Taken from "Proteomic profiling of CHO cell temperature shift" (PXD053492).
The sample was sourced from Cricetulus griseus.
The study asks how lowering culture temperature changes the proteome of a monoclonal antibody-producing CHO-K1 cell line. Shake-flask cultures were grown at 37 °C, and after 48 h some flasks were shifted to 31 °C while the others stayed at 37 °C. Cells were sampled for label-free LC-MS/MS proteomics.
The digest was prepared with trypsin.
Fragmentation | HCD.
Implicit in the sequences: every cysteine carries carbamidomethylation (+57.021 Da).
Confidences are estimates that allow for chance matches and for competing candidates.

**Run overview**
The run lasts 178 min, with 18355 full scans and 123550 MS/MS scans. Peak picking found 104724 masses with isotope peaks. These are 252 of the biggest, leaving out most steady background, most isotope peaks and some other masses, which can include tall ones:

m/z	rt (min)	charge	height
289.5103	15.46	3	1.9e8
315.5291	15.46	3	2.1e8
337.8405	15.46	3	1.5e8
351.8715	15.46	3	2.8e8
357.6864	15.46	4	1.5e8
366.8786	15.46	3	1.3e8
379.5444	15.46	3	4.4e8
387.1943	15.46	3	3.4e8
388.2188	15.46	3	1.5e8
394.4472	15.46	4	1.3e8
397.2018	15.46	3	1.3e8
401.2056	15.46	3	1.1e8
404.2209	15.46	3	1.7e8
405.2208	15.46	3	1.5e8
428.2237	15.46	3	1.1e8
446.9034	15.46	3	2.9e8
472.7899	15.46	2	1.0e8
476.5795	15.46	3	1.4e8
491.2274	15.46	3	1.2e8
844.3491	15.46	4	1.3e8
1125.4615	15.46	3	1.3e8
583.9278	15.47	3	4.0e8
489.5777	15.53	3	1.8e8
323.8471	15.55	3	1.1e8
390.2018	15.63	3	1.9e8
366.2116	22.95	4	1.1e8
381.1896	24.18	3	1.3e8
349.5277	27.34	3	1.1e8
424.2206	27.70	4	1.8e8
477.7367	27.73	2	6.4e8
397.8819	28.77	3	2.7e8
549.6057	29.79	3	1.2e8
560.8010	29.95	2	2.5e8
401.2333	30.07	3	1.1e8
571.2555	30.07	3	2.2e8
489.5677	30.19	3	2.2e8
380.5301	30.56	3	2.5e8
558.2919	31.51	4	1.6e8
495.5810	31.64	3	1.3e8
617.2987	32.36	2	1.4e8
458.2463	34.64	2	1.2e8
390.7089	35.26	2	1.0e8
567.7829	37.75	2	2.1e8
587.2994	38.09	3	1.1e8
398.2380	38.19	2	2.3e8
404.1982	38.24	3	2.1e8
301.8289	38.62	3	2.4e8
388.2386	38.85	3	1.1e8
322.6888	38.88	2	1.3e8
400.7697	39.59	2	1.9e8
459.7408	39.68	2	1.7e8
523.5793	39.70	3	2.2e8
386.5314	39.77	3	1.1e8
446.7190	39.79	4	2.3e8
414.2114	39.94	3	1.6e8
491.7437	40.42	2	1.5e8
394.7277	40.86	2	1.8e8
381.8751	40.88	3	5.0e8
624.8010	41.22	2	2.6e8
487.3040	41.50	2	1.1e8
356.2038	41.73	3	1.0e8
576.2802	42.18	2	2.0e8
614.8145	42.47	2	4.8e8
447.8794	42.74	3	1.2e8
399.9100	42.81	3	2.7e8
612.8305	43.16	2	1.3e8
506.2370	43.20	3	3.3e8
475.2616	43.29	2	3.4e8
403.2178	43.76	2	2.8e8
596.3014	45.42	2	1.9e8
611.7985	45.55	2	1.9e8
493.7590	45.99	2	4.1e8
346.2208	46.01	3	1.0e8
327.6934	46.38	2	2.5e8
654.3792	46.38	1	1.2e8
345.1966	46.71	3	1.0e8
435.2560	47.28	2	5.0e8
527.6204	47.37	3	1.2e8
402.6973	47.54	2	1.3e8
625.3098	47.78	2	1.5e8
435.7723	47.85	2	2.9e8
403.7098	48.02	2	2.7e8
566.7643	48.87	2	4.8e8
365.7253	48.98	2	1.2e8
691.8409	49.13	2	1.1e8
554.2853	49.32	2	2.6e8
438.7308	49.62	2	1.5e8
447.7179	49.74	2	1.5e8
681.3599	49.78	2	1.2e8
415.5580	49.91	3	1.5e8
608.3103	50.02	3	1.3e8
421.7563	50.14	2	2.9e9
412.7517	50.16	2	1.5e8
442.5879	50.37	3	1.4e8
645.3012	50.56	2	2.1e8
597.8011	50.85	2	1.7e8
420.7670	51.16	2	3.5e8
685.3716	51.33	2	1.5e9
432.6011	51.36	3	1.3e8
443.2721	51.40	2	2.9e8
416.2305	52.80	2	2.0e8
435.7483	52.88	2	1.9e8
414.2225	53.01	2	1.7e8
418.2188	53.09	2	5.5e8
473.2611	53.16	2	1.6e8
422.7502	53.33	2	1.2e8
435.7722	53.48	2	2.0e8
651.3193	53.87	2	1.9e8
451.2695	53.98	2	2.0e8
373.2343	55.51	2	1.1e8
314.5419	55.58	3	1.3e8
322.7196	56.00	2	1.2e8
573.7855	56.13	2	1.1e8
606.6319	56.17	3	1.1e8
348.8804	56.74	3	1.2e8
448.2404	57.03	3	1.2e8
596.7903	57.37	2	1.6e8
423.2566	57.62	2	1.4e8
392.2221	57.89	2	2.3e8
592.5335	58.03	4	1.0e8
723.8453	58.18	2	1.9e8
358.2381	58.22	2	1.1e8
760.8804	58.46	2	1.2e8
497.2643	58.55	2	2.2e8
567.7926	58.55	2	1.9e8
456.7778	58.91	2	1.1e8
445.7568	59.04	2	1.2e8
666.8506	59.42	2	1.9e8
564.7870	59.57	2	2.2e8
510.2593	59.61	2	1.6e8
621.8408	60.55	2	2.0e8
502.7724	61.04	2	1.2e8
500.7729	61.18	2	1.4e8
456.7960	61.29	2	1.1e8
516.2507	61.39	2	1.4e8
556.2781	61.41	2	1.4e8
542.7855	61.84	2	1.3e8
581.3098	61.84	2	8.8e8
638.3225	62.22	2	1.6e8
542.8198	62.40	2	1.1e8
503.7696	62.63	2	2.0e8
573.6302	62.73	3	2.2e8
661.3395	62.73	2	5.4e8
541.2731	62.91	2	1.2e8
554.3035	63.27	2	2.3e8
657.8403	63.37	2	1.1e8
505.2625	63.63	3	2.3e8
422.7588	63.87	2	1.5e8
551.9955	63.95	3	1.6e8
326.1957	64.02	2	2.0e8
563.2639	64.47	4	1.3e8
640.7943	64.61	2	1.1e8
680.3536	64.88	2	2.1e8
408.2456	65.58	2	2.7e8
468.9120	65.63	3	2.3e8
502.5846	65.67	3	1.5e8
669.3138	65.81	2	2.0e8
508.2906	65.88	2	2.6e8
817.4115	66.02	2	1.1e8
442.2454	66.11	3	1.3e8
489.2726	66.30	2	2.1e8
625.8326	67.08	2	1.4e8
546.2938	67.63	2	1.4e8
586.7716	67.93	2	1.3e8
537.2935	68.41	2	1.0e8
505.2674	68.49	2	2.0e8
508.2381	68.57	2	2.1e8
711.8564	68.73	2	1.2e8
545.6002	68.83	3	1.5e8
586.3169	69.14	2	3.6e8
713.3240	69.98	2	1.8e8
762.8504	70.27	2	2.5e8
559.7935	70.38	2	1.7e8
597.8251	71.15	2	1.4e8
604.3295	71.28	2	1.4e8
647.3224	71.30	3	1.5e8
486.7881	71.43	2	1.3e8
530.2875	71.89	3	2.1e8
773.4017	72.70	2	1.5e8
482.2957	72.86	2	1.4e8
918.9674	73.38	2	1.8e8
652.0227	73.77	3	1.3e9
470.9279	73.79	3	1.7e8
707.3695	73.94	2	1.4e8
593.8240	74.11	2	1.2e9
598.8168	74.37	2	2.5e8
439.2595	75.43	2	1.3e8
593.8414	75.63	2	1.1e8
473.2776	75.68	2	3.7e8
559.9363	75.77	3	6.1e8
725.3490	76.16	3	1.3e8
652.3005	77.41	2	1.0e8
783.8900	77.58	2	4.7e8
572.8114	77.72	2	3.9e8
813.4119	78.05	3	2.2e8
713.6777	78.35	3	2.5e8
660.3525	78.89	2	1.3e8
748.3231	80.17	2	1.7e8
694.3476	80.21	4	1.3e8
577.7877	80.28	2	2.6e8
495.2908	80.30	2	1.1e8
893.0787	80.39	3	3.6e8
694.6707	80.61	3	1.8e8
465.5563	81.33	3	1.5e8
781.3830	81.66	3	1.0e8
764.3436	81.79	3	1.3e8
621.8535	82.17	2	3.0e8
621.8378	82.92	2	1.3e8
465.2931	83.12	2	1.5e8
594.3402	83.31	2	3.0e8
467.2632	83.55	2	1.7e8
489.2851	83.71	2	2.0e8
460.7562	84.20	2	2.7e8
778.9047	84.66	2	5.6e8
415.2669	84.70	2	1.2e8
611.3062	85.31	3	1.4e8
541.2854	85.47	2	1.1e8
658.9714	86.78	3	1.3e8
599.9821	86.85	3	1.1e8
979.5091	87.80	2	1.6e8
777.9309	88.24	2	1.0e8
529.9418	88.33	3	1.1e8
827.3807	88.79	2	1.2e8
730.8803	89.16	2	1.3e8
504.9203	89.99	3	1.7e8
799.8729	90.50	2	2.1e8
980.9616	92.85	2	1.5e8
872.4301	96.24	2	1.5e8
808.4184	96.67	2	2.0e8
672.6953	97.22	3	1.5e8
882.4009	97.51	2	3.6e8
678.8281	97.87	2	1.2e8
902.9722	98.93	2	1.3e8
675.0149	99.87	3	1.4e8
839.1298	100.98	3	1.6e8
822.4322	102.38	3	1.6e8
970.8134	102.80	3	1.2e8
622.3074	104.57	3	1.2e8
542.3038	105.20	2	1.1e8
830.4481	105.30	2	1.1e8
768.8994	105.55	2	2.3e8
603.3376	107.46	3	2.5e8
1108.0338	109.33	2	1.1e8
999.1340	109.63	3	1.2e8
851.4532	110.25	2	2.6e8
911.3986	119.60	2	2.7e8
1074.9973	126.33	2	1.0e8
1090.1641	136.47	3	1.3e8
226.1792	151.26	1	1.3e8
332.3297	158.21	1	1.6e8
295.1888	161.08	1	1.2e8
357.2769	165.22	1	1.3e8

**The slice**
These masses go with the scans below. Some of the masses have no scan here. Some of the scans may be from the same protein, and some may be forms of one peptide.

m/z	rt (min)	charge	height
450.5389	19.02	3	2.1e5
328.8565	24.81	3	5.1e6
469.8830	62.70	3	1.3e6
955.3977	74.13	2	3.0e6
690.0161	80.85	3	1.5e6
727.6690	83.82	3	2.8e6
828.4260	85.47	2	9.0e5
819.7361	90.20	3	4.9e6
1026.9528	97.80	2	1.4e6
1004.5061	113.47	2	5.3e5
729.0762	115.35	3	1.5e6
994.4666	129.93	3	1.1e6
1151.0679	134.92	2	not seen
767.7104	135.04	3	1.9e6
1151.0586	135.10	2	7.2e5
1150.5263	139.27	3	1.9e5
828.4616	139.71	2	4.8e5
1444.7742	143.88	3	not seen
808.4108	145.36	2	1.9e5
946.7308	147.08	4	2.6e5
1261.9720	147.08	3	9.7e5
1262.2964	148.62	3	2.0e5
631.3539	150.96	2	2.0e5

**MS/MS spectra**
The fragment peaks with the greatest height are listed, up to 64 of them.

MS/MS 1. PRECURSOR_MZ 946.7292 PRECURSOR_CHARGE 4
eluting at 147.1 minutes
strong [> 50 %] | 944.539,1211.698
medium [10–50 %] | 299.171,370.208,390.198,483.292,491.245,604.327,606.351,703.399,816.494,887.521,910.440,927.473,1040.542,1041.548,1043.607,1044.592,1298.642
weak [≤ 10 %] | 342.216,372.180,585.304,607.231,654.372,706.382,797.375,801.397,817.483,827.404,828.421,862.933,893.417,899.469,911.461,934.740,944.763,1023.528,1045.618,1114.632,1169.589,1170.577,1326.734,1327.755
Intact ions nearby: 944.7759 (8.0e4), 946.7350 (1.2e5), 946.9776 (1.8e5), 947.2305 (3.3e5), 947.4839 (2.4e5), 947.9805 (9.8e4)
ID: ALNALCNGLIEELNQALETFENDPAVGAIVLTGGEK [0.99]
Protein: Enoyl-CoA hydratase, mitochondrial (Echs1, A0A9J7FPH4)
Peak annotations:
b3: 299.171
a4: 342.216
b4: 370.208
y4: 390.198
b5: 483.292
y5: 491.245
y6: 604.327
y13²⁺: 606.351
y7: 703.399
y9: 887.521
b9-NH3: 910.440
b9: 927.473
y10: 944.539
b10-NH3: 1023.528
b10: 1040.542
b10+i: 1041.548
y11: 1043.607
y12: 1114.632
b11: 1169.589
y13: 1211.698
b12: 1298.642
y14: 1326.734

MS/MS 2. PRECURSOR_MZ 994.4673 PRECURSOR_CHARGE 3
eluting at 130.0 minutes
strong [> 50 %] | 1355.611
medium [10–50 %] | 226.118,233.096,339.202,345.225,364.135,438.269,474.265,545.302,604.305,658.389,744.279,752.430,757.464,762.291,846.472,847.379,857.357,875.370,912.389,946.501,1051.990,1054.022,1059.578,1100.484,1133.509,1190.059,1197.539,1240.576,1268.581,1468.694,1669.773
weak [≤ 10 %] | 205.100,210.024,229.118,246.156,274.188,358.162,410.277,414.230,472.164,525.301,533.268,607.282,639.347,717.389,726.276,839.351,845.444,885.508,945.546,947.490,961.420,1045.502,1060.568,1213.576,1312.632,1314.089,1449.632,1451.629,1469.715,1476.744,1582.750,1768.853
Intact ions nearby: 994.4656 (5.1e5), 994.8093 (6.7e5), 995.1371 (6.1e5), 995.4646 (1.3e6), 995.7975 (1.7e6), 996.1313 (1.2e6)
ID: SFCERFPEDGPELEEVLTQLATADAR isolated at M+1 [0.90]
Protein: Dipeptidyl peptidase 3 (H671_3g10129, A0A061IAX6)
Peak annotations:
y2: 246.156
y5: 533.268
y6: 604.305
y7: 717.389
y8: 845.444
y9: 946.501
b16²⁺: 961.420
y10: 1059.578

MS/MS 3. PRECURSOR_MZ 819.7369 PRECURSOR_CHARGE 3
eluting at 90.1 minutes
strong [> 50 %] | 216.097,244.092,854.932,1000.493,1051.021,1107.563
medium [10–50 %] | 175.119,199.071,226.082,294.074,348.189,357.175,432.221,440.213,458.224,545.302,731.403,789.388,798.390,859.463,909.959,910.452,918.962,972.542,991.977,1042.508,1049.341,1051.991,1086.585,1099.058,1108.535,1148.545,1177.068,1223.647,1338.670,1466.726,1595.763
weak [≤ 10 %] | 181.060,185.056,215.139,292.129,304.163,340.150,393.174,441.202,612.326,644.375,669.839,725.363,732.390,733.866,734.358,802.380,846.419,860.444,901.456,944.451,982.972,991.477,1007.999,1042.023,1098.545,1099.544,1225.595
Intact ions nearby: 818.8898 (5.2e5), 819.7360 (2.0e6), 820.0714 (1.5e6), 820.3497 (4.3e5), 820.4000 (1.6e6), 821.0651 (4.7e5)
ID: NELTYQLEQDHNLQSVLQER [0.99]
Protein: ATP-dependent RNA helicase A (Dhx9, A0A9J7G2T1)
Peak annotations:
y1: 175.119
LT internal: 215.139
a2: 216.097
b2-H2O: 226.082
b2: 244.092
YQ internal: 292.129
y2: 304.163
b3-NH3: 340.150
b3: 357.175
TYQ internal: 393.174
y3: 432.221
b4-H2O: 440.213
b4-NH3: 441.202
b4: 458.224
y4: 545.302
y10²⁺: 612.326
y5: 644.375
y11²⁺: 669.839
y12-NH3²⁺: 725.363
y6: 731.403
y12²⁺: 733.866
y13-H2O²⁺: 789.388
y13²⁺: 798.390
y14-NH3²⁺: 846.419
y14²⁺: 854.932
y7: 859.463
y15-H2O²⁺: 909.959
y15-NH3²⁺: 910.452
y15²⁺: 918.962
y8: 972.542
b8: 991.477
y16-NH3²⁺: 991.977
y16²⁺: 1000.493
y17-H2O²⁺: 1042.023
y17-NH3²⁺: 1042.508
y17²⁺: 1051.021
y9: 1086.585
y18-H2O²⁺: 1098.545
y18-NH3²⁺: 1099.058
y18²⁺: 1107.563
y10: 1223.647
y11: 1338.670
y12: 1466.726
y13: 1595.763

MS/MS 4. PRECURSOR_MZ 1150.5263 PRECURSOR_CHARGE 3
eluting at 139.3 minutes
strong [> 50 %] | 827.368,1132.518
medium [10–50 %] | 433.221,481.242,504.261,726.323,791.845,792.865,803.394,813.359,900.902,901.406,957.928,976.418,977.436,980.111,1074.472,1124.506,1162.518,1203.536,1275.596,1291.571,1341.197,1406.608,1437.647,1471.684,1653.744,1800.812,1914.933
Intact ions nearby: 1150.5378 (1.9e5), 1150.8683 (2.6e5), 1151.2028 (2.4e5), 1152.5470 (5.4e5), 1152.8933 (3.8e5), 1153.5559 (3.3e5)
ID: (-17.03)-QHALAEGLTEEEYQAFLVYAAGVYSNMGNYK [0.90]
Protein: Dipeptidyl peptidase 3 (H671_3g10129, A0A061IAX6)
Peak annotations:
b4: 433.221
y4: 481.242
b5: 504.261
y6: 726.323
b14²⁺: 791.845
b8: 803.394
y7: 813.359
b15²⁺: 827.368
b16²⁺: 900.902
b16²⁺+i: 901.406
y8: 976.418
y10: 1132.518
b11: 1162.518
y11: 1203.536
b12: 1291.571
y13: 1437.647
b15: 1653.744
b16: 1800.812

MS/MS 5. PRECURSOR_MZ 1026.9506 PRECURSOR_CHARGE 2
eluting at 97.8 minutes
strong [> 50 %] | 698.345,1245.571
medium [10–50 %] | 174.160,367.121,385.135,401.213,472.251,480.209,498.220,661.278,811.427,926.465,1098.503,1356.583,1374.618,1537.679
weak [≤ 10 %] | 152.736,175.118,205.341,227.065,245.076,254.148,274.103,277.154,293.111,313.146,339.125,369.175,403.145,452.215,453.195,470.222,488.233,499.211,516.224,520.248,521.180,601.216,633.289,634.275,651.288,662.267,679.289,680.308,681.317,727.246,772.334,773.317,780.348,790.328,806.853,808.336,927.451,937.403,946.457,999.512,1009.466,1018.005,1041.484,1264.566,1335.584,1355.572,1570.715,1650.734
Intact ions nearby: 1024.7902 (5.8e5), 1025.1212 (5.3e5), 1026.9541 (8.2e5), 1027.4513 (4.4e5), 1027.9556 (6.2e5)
ID: EDGTLYEFGDDIPEAPER [0.99]
Protein: Asparagine--tRNA ligase, cytoplasmic (Nars1, A0A8C2NAQ1)
Peak annotations:
y1: 175.118
b2-H2O: 227.065
b2: 245.076
a3: 274.103
LY internal: 277.154
YE internal: 293.111
b4-H2O: 385.135
y3: 401.213
b4: 403.145
y4: 472.251
a5: 488.233
b5-H2O: 498.220
b5: 516.224
b6-H2O: 661.278
b6: 679.289
y6-NH3: 681.317
y6: 698.345
b7-H2O: 790.328
b7: 808.336
y7: 811.427
y8: 926.465
b8-H2O: 937.403
y9: 1041.484
y10: 1098.503
y11: 1245.571
b12: 1355.572
y12: 1374.618
y13: 1537.679

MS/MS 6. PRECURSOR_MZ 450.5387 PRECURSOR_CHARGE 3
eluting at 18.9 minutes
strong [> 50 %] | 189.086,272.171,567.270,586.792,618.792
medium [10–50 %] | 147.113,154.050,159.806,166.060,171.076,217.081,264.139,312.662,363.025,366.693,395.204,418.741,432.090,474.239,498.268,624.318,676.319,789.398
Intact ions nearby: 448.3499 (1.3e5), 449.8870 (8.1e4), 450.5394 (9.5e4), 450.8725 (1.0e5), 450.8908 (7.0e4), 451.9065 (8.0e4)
ID: SEGESAGPHPEPR [0.99]
Protein: Serine and arginine-rich splicing factor 4 (Srsf4, A0A8C2MTP7)
Peak annotations:
a2: 189.086
b2: 217.081
y2: 272.171
y6²⁺: 366.693
y7²⁺: 395.204
y9²⁺: 474.239
y4: 498.268
y11²⁺: 567.270
y7: 789.398

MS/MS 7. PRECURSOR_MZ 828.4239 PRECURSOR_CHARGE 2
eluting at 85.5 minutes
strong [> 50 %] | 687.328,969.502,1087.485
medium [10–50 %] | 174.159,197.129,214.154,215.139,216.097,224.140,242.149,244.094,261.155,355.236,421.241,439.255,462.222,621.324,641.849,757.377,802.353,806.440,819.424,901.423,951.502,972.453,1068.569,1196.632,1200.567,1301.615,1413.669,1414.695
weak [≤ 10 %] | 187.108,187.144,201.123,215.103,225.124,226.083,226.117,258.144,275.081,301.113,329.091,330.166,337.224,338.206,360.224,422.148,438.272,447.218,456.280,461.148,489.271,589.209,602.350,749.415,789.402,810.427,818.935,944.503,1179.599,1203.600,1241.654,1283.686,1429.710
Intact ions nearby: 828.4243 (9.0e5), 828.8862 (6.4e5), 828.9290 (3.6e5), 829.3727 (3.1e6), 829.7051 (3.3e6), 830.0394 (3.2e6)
ID: QLLTLDAVDPQGEEK [0.99]
Protein: BAG family molecular chaperone regulator 5 (Bag5, A0A9J7G020)
Peak annotations:
VD-CO internal: 187.108
LT-CO internal: 187.144
LT-H2O internal: 197.129
a2: 214.154
VD internal: 215.103
LT internal: 215.139
b2-H2O: 224.140
b2-NH3: 225.124
PQ internal: 226.117
b2: 242.149
y2-H2O: 258.144
TLD internal: 330.166
b3-H2O: 337.224
b3-NH3: 338.206
b3: 355.236
b4-H2O: 438.272
b4-NH3: 439.255
b4: 456.280
y4: 462.222
y6: 687.328
y7: 802.353
parent-H2O²⁺: 819.424
y8: 901.423
b9-H2O: 951.502
y9: 972.453
y10: 1087.485
y11: 1200.567
y12: 1301.615
y13: 1414.695

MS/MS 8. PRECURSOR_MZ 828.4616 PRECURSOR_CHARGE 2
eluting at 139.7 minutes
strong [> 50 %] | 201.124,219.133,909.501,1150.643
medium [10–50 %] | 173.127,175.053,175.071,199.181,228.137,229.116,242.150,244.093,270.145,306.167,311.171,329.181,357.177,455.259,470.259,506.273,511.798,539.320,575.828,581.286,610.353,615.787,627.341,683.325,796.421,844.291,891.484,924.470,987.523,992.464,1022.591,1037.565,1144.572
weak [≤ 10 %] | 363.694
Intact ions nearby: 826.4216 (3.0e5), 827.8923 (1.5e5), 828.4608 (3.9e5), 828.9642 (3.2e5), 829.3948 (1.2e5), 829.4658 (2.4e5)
ID: LLGPSAAADILQLSSSL [0.99]
Protein: E3 ubiquitin-protein ligase HUWE1 (Huwe1, A0A9J7GK51)
Peak annotations:
SS internal: 175.071
a2: 199.181
y2-H2O: 201.124
y2: 219.133
DI internal: 229.116
LQ internal: 242.150
y3: 306.167
QLS-H2O internal: 311.171
QLS internal: 329.181
DILQ internal: 470.259
y5: 506.273
b6: 539.320
b7: 610.353
b9: 796.421
b10-H2O: 891.484
b10: 909.501
b11: 1022.591
b12: 1150.643

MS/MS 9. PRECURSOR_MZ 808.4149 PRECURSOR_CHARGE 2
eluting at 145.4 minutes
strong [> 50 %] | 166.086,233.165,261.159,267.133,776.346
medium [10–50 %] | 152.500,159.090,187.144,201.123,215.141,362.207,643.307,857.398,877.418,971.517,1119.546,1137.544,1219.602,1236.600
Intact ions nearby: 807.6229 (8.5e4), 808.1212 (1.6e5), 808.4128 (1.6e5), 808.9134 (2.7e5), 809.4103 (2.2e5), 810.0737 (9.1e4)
ID: FLTPDFTSLDVLTF [0.90]
Protein: Dipeptidyl peptidase 3 (H671_3g10129, A0A061IAX6)
Peak annotations:
y1: 166.086
LT-CO internal: 187.144
SL internal: 201.123
LT internal: 215.141
a2: 233.165
b2: 261.159
y2: 267.133
b3: 362.207
b10: 1137.544

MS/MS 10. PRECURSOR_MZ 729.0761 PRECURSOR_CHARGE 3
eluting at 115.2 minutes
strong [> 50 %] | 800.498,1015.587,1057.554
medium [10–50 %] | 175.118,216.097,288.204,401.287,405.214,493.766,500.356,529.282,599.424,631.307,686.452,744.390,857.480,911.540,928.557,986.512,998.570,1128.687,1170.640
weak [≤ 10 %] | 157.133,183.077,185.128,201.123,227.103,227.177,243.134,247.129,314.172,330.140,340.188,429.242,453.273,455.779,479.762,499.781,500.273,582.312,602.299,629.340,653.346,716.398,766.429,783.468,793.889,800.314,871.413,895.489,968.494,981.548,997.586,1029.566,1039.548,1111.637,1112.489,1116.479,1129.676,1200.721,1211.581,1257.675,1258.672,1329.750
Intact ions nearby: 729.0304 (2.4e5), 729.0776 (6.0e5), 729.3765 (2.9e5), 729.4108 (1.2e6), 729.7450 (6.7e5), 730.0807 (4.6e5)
ID: KFEPEILEAISQNSVVIIR [0.99]
Protein: ATP-dependent RNA helicase A (Dhx9, A0A9J7G2T1)
Peak annotations:
AI-CO internal: 157.133
y1: 175.118
AI internal: 185.128
IS internal: 201.123
SQ internal: 216.097
EP internal: 227.103
IL internal: 227.177
EI internal: 243.134
y2: 288.204
LEA internal: 314.172
SQN internal: 330.140
PEI internal: 340.188
y3: 401.287
b3: 405.214
b7²⁺: 429.242
PEIL internal: 453.273
y8-H2O²⁺: 455.779
b8²⁺: 493.766
y9-NH3²⁺: 499.781
y4: 500.356
b9²⁺: 529.282
PEILE internal: 582.312
y5: 599.424
b11²⁺: 629.340
b5: 631.307
PEILEA internal: 653.346
y6: 686.452
a6: 716.398
b6: 744.390
y7-NH3: 783.468
y7: 800.498
b7: 857.480
y8-NH3: 911.540
y8: 928.557
b8: 986.512
y9-H2O: 997.586
y9-NH3: 998.570
y9: 1015.587
a9: 1029.566
b9-H2O: 1039.548
b9: 1057.554
y10-NH3: 1111.637
b10: 1170.640
b11: 1257.675
b11+i: 1258.672

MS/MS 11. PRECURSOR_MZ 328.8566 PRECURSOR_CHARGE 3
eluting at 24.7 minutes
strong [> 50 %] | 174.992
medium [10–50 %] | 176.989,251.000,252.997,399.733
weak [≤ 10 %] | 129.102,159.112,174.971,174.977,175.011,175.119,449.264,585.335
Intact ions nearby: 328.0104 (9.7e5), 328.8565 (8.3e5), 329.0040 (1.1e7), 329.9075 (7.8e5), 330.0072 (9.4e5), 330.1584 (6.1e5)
ID: SVGRPALER [0.90]
Protein: Dipeptidyl peptidase 3 (H671_3g10129, A0A061IAX6)
Peak annotations:
a2: 159.112
y1: 175.119
y7²⁺: 399.733
y8²⁺: 449.264
y5: 585.335

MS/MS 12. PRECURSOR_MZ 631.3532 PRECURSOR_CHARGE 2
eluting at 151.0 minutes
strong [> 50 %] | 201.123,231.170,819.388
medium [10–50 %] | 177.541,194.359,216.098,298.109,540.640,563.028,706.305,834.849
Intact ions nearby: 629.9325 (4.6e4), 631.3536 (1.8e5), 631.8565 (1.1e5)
ID: DINTDFLLVVL [0.90]
Protein: ATP-dependent RNA helicase A (Dhx9, A0A9J7G2T1)
Peak annotations:
a2: 201.123
NT internal: 216.098
y2: 231.170
b6: 706.305
b7: 819.388

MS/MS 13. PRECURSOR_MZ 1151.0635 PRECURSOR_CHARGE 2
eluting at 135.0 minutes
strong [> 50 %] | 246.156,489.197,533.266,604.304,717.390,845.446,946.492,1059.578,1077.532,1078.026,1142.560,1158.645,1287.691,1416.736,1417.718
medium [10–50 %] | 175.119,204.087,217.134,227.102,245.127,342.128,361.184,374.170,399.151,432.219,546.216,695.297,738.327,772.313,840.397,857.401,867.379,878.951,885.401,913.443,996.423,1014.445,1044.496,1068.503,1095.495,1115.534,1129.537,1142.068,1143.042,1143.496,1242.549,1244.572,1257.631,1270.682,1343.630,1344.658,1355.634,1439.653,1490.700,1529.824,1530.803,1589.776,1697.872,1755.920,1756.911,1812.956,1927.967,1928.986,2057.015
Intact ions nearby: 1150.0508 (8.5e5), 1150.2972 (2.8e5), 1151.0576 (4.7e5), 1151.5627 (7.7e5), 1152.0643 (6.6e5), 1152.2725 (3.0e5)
ID: FPEDGPELEEVLTQLATADAR [0.99]
Protein: Dipeptidyl peptidase 3 (H671_3g10129, A0A061IAX6)
Peak annotations:
y1: 175.119
a2: 217.134
PE internal: 227.102
b2: 245.127
y2: 246.156
PED internal: 342.128
y3: 361.184
b3: 374.170
PEDG internal: 399.151
y4: 432.219
b4: 489.197
y5: 533.266
b5: 546.216
y6: 604.304
y7: 717.390
b7: 772.313
y8: 845.446
a8: 857.401
b8-H2O: 867.379
b8: 885.401
y9: 946.492
b9-H2O: 996.423
b9: 1014.445
y10: 1059.578
y20²⁺: 1077.532
y20²⁺+i: 1078.026
parent-H2O²⁺: 1142.068
parent-NH3²⁺: 1142.560
b10: 1143.496
y11: 1158.645
b11: 1242.549
y12: 1287.691
b12: 1355.634
y13: 1416.736
y14: 1529.824
y16: 1755.920
y16+i: 1756.911
y18: 1927.967
y18+i: 1928.986
y19: 2057.015

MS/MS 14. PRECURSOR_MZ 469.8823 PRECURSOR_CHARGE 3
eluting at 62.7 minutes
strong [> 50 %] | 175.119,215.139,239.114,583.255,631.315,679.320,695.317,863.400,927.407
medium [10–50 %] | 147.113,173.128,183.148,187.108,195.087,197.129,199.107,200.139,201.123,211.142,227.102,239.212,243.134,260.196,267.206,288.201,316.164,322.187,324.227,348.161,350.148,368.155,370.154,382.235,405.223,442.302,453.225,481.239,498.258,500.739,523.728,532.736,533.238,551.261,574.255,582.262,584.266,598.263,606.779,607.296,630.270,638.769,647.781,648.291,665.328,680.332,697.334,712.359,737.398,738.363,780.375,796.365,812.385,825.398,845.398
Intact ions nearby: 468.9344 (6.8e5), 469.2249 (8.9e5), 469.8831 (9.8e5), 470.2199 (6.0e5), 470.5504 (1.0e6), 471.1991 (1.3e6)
ID: LETHMTPEM(+15.99)FR [0.85]; LETHM(+15.99)TPEMFR [0.15]
Too few site-determining ions to place the modification firmly.
Protein: ATP-dependent RNA helicase A (Dhx9, A0A9J7G2T1)
Peak annotations under the best match:
y1: 175.119
a2: 215.139
b2: 243.134
y5-CH4SO²⁺: 316.164
y2: 322.187
y5²⁺: 348.161
ETH-H2O internal: 350.148
ETH internal: 368.155
THM internal: 370.154
y3-CH4SO: 405.223
b4: 481.239
y8-CH4SO²⁺: 500.739
y8-H2O²⁺: 523.728
y8²⁺: 532.736
y8²⁺+i: 533.238
y9-CH4SO²⁺: 551.261
y9-H2O²⁺: 574.255
y9²⁺: 583.255
y4: 598.263
y5-CH4SO: 631.315
y10-H2O²⁺: 638.769
y10²⁺: 647.781
y5: 695.317
y6: 796.365
y7: 927.407

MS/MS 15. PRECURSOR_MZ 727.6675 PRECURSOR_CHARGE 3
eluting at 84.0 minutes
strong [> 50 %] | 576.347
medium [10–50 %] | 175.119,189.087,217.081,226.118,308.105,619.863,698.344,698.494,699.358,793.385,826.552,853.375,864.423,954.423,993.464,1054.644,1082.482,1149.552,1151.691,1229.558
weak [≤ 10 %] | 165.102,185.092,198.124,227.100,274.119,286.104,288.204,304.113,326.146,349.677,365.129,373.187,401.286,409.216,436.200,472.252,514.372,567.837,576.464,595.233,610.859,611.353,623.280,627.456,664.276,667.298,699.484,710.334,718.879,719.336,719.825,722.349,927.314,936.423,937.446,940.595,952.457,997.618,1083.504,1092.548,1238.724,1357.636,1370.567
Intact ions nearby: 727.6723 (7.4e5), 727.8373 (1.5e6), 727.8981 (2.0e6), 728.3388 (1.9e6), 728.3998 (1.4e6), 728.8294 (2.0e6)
Against scan 5, the neutral mass is about 128.09 Da heavier. Shared peaks include scan 5's y1, y4 and y6. Moved by the same mass: scan 5's b7 to 936.423 (b8 here).
ID: KEDGTLYEFGDDIPEAPER [0.90]
Protein: Asparagine--tRNA ligase, cytoplasmic (Nars1, A0A8C2NAQ1)
Peak annotations:
y1: 175.119
y6²⁺: 349.677
y4: 472.252
y11²⁺: 623.280
y6: 698.344
b8: 936.423
b9: 1083.504
b12: 1370.567
Likely also present: SESPGGNQALLLLR (2+, m/z 727.90): b2 217.081, y2 288.204, b3 304.113, y3 401.286, y4 514.372, y5 627.456, y6 698.494, y7 826.552, y8 940.595, y9 997.618, y11 1151.691, y12 1238.724

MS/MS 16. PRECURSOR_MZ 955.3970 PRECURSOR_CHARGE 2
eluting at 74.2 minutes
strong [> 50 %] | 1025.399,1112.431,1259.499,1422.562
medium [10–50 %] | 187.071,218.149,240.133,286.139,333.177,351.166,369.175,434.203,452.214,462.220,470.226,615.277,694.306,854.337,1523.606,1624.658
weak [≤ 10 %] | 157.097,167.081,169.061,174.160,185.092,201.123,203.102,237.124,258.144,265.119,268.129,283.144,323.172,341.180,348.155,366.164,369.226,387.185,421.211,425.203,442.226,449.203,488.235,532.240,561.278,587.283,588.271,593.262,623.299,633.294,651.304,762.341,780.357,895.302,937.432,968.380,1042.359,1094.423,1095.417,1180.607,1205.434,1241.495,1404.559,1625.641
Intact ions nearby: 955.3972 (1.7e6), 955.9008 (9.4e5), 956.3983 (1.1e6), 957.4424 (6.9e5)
ID: EGVTTYFSGNCTMEDAK [0.99]
Protein: Dipeptidyl peptidase 3 (H671_3g10129, A0A061IAX6)
Peak annotations:
GV internal: 157.097
b2-H2O: 169.061
TT-H2O internal: 185.092
b2: 187.071
y2-NH3: 201.123
TT internal: 203.102
y2: 218.149
TY-CO internal: 237.124
a3: 258.144
TY internal: 265.119
b3-H2O: 268.129
b3: 286.139
y3: 333.177
TTY-H2O internal: 348.155
TTY internal: 366.164
b4-H2O: 369.175
b4: 387.185
y4: 462.220
b5-H2O: 470.226
b5: 488.235
y5: 593.262
a6: 623.299
b6: 651.304
y6: 694.306
b7-H2O: 780.357
y7: 854.337
y8: 968.380
y9: 1025.399
y10-H2O: 1094.423
y10-H2O+i: 1095.417
y10: 1112.431
y11-H2O: 1241.495
y11: 1259.499
y12-H2O: 1404.559
y12: 1422.562
y13: 1523.606
y14: 1624.658

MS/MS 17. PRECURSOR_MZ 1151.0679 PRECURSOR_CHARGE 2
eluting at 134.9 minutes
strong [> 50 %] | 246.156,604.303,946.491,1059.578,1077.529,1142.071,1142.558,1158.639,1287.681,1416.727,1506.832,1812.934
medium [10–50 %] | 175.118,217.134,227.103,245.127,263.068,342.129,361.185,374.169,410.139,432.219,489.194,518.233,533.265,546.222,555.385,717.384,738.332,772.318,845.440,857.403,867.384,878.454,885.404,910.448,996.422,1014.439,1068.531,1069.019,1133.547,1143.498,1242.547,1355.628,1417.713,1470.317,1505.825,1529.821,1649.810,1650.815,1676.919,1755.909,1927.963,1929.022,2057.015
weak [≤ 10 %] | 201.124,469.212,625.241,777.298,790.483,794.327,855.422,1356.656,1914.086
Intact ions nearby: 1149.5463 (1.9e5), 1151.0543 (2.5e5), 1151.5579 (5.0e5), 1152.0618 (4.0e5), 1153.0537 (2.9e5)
Same precursor as scan 13 and at about the same time. Shared peaks include that scan's y11, y12, y13, y14, y16, y18, y19 and y20²⁺.
ID: FPEDGPELEEVLTQLATADAR [0.99]
Protein: Dipeptidyl peptidase 3 (H671_3g10129, A0A061IAX6)
Peak annotations:
y1: 175.118
a2: 217.134
PE internal: 227.103
b2: 245.127
y2: 246.156
PED internal: 342.129
y3: 361.185
b3: 374.169
y4: 432.219
b4: 489.194
y5: 533.265
b5: 546.222
y6: 604.303
PEDGPE internal: 625.241
y7: 717.384
b7: 772.318
y8: 845.440
a8: 857.403
b8-H2O: 867.384
y16²⁺: 878.454
b8: 885.404
y9: 946.491
b9-H2O: 996.422
b9: 1014.439
y10: 1059.578
y20-H2O²⁺: 1068.531
y20-NH3²⁺: 1069.019
y20²⁺: 1077.529
parent-H2O²⁺: 1142.071
parent-NH3²⁺: 1142.558
b10: 1143.498
y11: 1158.639
b11: 1242.547
y12: 1287.681
b12: 1355.628
y13: 1416.727
y14: 1529.821
y16: 1755.909
y17: 1812.934
y18: 1927.963
y19: 2057.015

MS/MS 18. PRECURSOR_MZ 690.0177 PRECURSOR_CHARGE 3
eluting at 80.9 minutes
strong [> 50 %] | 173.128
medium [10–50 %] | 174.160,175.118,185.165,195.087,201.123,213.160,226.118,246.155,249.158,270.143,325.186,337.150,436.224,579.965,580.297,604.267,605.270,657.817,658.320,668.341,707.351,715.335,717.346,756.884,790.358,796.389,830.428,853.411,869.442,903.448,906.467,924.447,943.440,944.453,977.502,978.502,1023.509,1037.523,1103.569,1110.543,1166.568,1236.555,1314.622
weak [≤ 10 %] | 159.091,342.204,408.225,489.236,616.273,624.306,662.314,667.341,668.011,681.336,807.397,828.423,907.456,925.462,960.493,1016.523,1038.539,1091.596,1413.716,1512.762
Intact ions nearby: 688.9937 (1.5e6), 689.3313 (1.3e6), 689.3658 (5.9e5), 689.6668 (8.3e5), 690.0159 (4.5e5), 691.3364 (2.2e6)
ID: SIEPQVVGFSGLADDKNYK isolated at M+1 [0.99]
Protein: BAG family molecular chaperone regulator 5 (Bag5, A0A9J7G020)
Peak annotations:
a2: 173.128
b2: 201.123
PQV internal: 325.186
y16³⁺: 579.965
y16³⁺+i: 580.297
y12²⁺: 657.817
y12²⁺+i: 658.320
y5: 667.341
y5+i: 668.341
y13²⁺: 707.351
y14²⁺: 756.884
y7: 853.411
y16²⁺: 869.442
y17-NH3²⁺: 925.462
y9: 1023.509
y10: 1110.543
y12: 1314.622
y13: 1413.716
y14: 1512.762

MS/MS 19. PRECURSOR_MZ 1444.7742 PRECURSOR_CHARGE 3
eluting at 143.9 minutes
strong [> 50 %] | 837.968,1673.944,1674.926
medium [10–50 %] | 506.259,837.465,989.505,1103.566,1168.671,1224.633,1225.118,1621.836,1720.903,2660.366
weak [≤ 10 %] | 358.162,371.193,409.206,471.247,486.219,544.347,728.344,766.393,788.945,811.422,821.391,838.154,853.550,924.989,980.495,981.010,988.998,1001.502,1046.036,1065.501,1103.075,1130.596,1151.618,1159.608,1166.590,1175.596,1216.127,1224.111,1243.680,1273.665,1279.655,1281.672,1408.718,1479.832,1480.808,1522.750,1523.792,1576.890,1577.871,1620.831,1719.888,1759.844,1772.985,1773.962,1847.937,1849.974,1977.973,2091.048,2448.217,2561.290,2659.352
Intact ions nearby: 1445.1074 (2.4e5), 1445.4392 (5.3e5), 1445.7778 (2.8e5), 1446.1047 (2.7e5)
ID: VFLSPDLEHQLQNVVQELDLEIVPPPVDPSMPVILNIGK [0.90]
Protein: ATP-dependent RNA helicase A (Dhx9, A0A9J7G2T1)
Peak annotations:
DLE internal: 358.162
QEL internal: 371.193
PPVD internal: 409.206
ELDL internal: 471.247
QELD internal: 486.219
PPPVD internal: 506.259
y5: 544.347
y15²⁺: 788.945
y16²⁺: 837.465
y16²⁺+i: 837.968
y8: 853.550
b17-NH3²⁺: 980.495
b17²⁺: 988.998
b19²⁺: 1103.075
b20²⁺: 1159.608
b10: 1166.590
y11: 1168.671
b21²⁺: 1224.111
b11: 1279.655
y14: 1479.832
y15: 1576.890
b14: 1620.831
b14+i: 1621.836
y16: 1673.944
b15: 1719.888
y17: 1772.985
b16: 1847.937
b23: 2659.352
b23+i: 2660.366

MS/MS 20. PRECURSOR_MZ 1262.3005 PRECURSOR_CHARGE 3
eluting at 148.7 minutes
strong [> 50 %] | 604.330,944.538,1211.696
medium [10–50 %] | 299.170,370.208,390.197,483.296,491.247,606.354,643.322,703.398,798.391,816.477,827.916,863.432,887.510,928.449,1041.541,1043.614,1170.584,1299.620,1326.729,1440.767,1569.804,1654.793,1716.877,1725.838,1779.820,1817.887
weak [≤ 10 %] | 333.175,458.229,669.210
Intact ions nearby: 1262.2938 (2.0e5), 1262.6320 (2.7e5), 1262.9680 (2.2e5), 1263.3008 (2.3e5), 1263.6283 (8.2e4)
Against scan 1, the neutral mass is about 0.99 Da heavier. Shared peaks include that scan's y6, y7, y9, y10, y11, y13, y13²⁺ and y14. Moved by the same mass: that scan's b9 to 928.449, b10 to 1041.541, b11 to 1170.584, b12 to 1299.620.
ID: ALNALCN(+0.98)GLIEELNQALETFENDPAVGAIVLTGGEK [0.95]
Protein: Enoyl-CoA hydratase, mitochondrial (Echs1, A0A9J7FPH4)
Peak annotations:
b3: 299.170
y3: 333.175
b4: 370.208
y4: 390.197
b5: 483.296
y5: 491.247
y6: 604.330
y13²⁺: 606.354
b6: 643.322
y7: 703.398
y8: 816.477
y9: 887.510
b9: 928.449
y10: 944.538
b10: 1041.541
y11: 1043.614
b11: 1170.584
y13: 1211.696
b12: 1299.620
y14: 1326.729
y15: 1440.767
y16: 1569.804
b15: 1654.793
y17: 1716.877
b16: 1725.838

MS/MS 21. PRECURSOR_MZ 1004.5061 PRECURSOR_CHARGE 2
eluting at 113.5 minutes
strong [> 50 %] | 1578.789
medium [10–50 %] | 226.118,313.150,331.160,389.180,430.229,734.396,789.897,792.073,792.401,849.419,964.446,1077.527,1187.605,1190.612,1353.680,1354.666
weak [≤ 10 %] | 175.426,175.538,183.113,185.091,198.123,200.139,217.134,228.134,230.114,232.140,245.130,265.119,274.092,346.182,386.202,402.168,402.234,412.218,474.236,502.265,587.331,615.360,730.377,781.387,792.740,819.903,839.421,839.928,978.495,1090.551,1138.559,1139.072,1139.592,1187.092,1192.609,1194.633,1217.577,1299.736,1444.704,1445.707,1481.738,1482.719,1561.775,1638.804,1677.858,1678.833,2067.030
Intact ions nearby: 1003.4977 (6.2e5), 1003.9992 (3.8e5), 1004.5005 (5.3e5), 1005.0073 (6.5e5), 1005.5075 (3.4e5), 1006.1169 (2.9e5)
ID: TTQVPQYILDDFIQNGR [0.99]
Protein: ATP-dependent RNA helicase A (Dhx9, A0A9J7G2T1)
Peak annotations:
b2-H2O: 185.091
PQ-CO internal: 198.123
QV-CO internal: 200.139
PQ internal: 226.118
QV internal: 228.134
TQ internal: 230.114
y2: 232.140
b3-H2O: 313.150
b3: 331.160
y3: 346.182
PQY internal: 389.180
a4: 402.234
b4-H2O: 412.218
b4: 430.229
y4: 474.236
PQYI internal: 502.265
y5: 587.331
PQYILD internal: 730.377
y6: 734.396
y13-NH3²⁺: 781.387
y13²⁺: 789.897
y7: 849.419
y8: 964.446
y9: 1077.527
y10: 1190.612
y11: 1353.680
y12: 1481.738
y13-NH3: 1561.775
y13: 1578.789
y14: 1677.858

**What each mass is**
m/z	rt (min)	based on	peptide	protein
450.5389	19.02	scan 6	SEGESAGPHPEPR	Srsf4
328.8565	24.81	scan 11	SVGRPALER	Dipeptidyl peptidase 3 (A0A061IAX6)
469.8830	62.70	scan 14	LETHMTPEM(+15.99)FR (site uncertain)	Dhx9
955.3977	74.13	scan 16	EGVTTYFSGNCTMEDAK	Dipeptidyl peptidase 3 (A0A061IAX6)
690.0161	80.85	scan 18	SIEPQVVGFSGLADDKNYK isolated at M+1	Bag5
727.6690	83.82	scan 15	KEDGTLYEFGDDIPEAPER	Nars1
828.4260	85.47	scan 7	QLLTLDAVDPQGEEK	Bag5
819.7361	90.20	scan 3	NELTYQLEQDHNLQSVLQER	Dhx9
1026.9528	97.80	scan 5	EDGTLYEFGDDIPEAPER	Nars1
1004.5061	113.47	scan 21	TTQVPQYILDDFIQNGR	Dhx9
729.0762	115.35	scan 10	KFEPEILEAISQNSVVIIR	Dhx9
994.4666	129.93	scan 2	SFCERFPEDGPELEEVLTQLATADAR isolated at M+1	Dipeptidyl peptidase 3 (A0A061IAX6)
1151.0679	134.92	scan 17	FPEDGPELEEVLTQLATADAR	Dipeptidyl peptidase 3 (A0A061IAX6)
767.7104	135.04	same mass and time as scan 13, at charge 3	FPEDGPELEEVLTQLATADAR	Dipeptidyl peptidase 3 (A0A061IAX6)
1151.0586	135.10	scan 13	FPEDGPELEEVLTQLATADAR	Dipeptidyl peptidase 3 (A0A061IAX6)
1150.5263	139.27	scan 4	(-17.03)-QHALAEGLTEEEYQAFLVYAAGVYSNMGNYK	Dipeptidyl peptidase 3 (A0A061IAX6)
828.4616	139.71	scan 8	LLGPSAAADILQLSSSL	Huwe1
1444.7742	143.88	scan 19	VFLSPDLEHQLQNVVQELDLEIVPPPVDPSMPVILNIGK	Dhx9
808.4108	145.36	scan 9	FLTPDFTSLDVLTF	Dipeptidyl peptidase 3 (A0A061IAX6)
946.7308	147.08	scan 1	ALNALCNGLIEELNQALETFENDPAVGAIVLTGGEK	Echs1
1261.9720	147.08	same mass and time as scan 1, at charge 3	ALNALCNGLIEELNQALETFENDPAVGAIVLTGGEK	Echs1
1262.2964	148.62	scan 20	ALNALCN(+0.98)GLIEELNQALETFENDPAVGAIVLTGGEK	Echs1
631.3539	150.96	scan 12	DINTDFLLVVL	Dhx9

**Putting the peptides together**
- Scans 2, 4, 9, 11, 13, 16 and 17: 6 peptides of Dipeptidyl peptidase 3 (H671_3g10129, A0A061IAX6). These scans cover residues 102-132, 191-207, 393-406, 637-645 and 724-749 of its 763 residues.
- Scans 3, 10, 12, 14, 19 and 21: 6 peptides of ATP-dependent RNA helicase A (Dhx9, A0A9J7G2T1). These scans cover residues 280-318, 370-389, 396-414, 422-438, 521-531 and 789-799 of its 1388 residues.
- Scans 5 and 15: 2 peptides of Asparagine--tRNA ligase, cytoplasmic (Nars1, A0A8C2NAQ1). These scans cover residues 418-436 of its 559 residues.
- Scans 7 and 18: 2 peptides of BAG family molecular chaperone regulator 5 (Bag5, A0A9J7G020). These scans cover residues 35-53 and 418-432 of its 460 residues.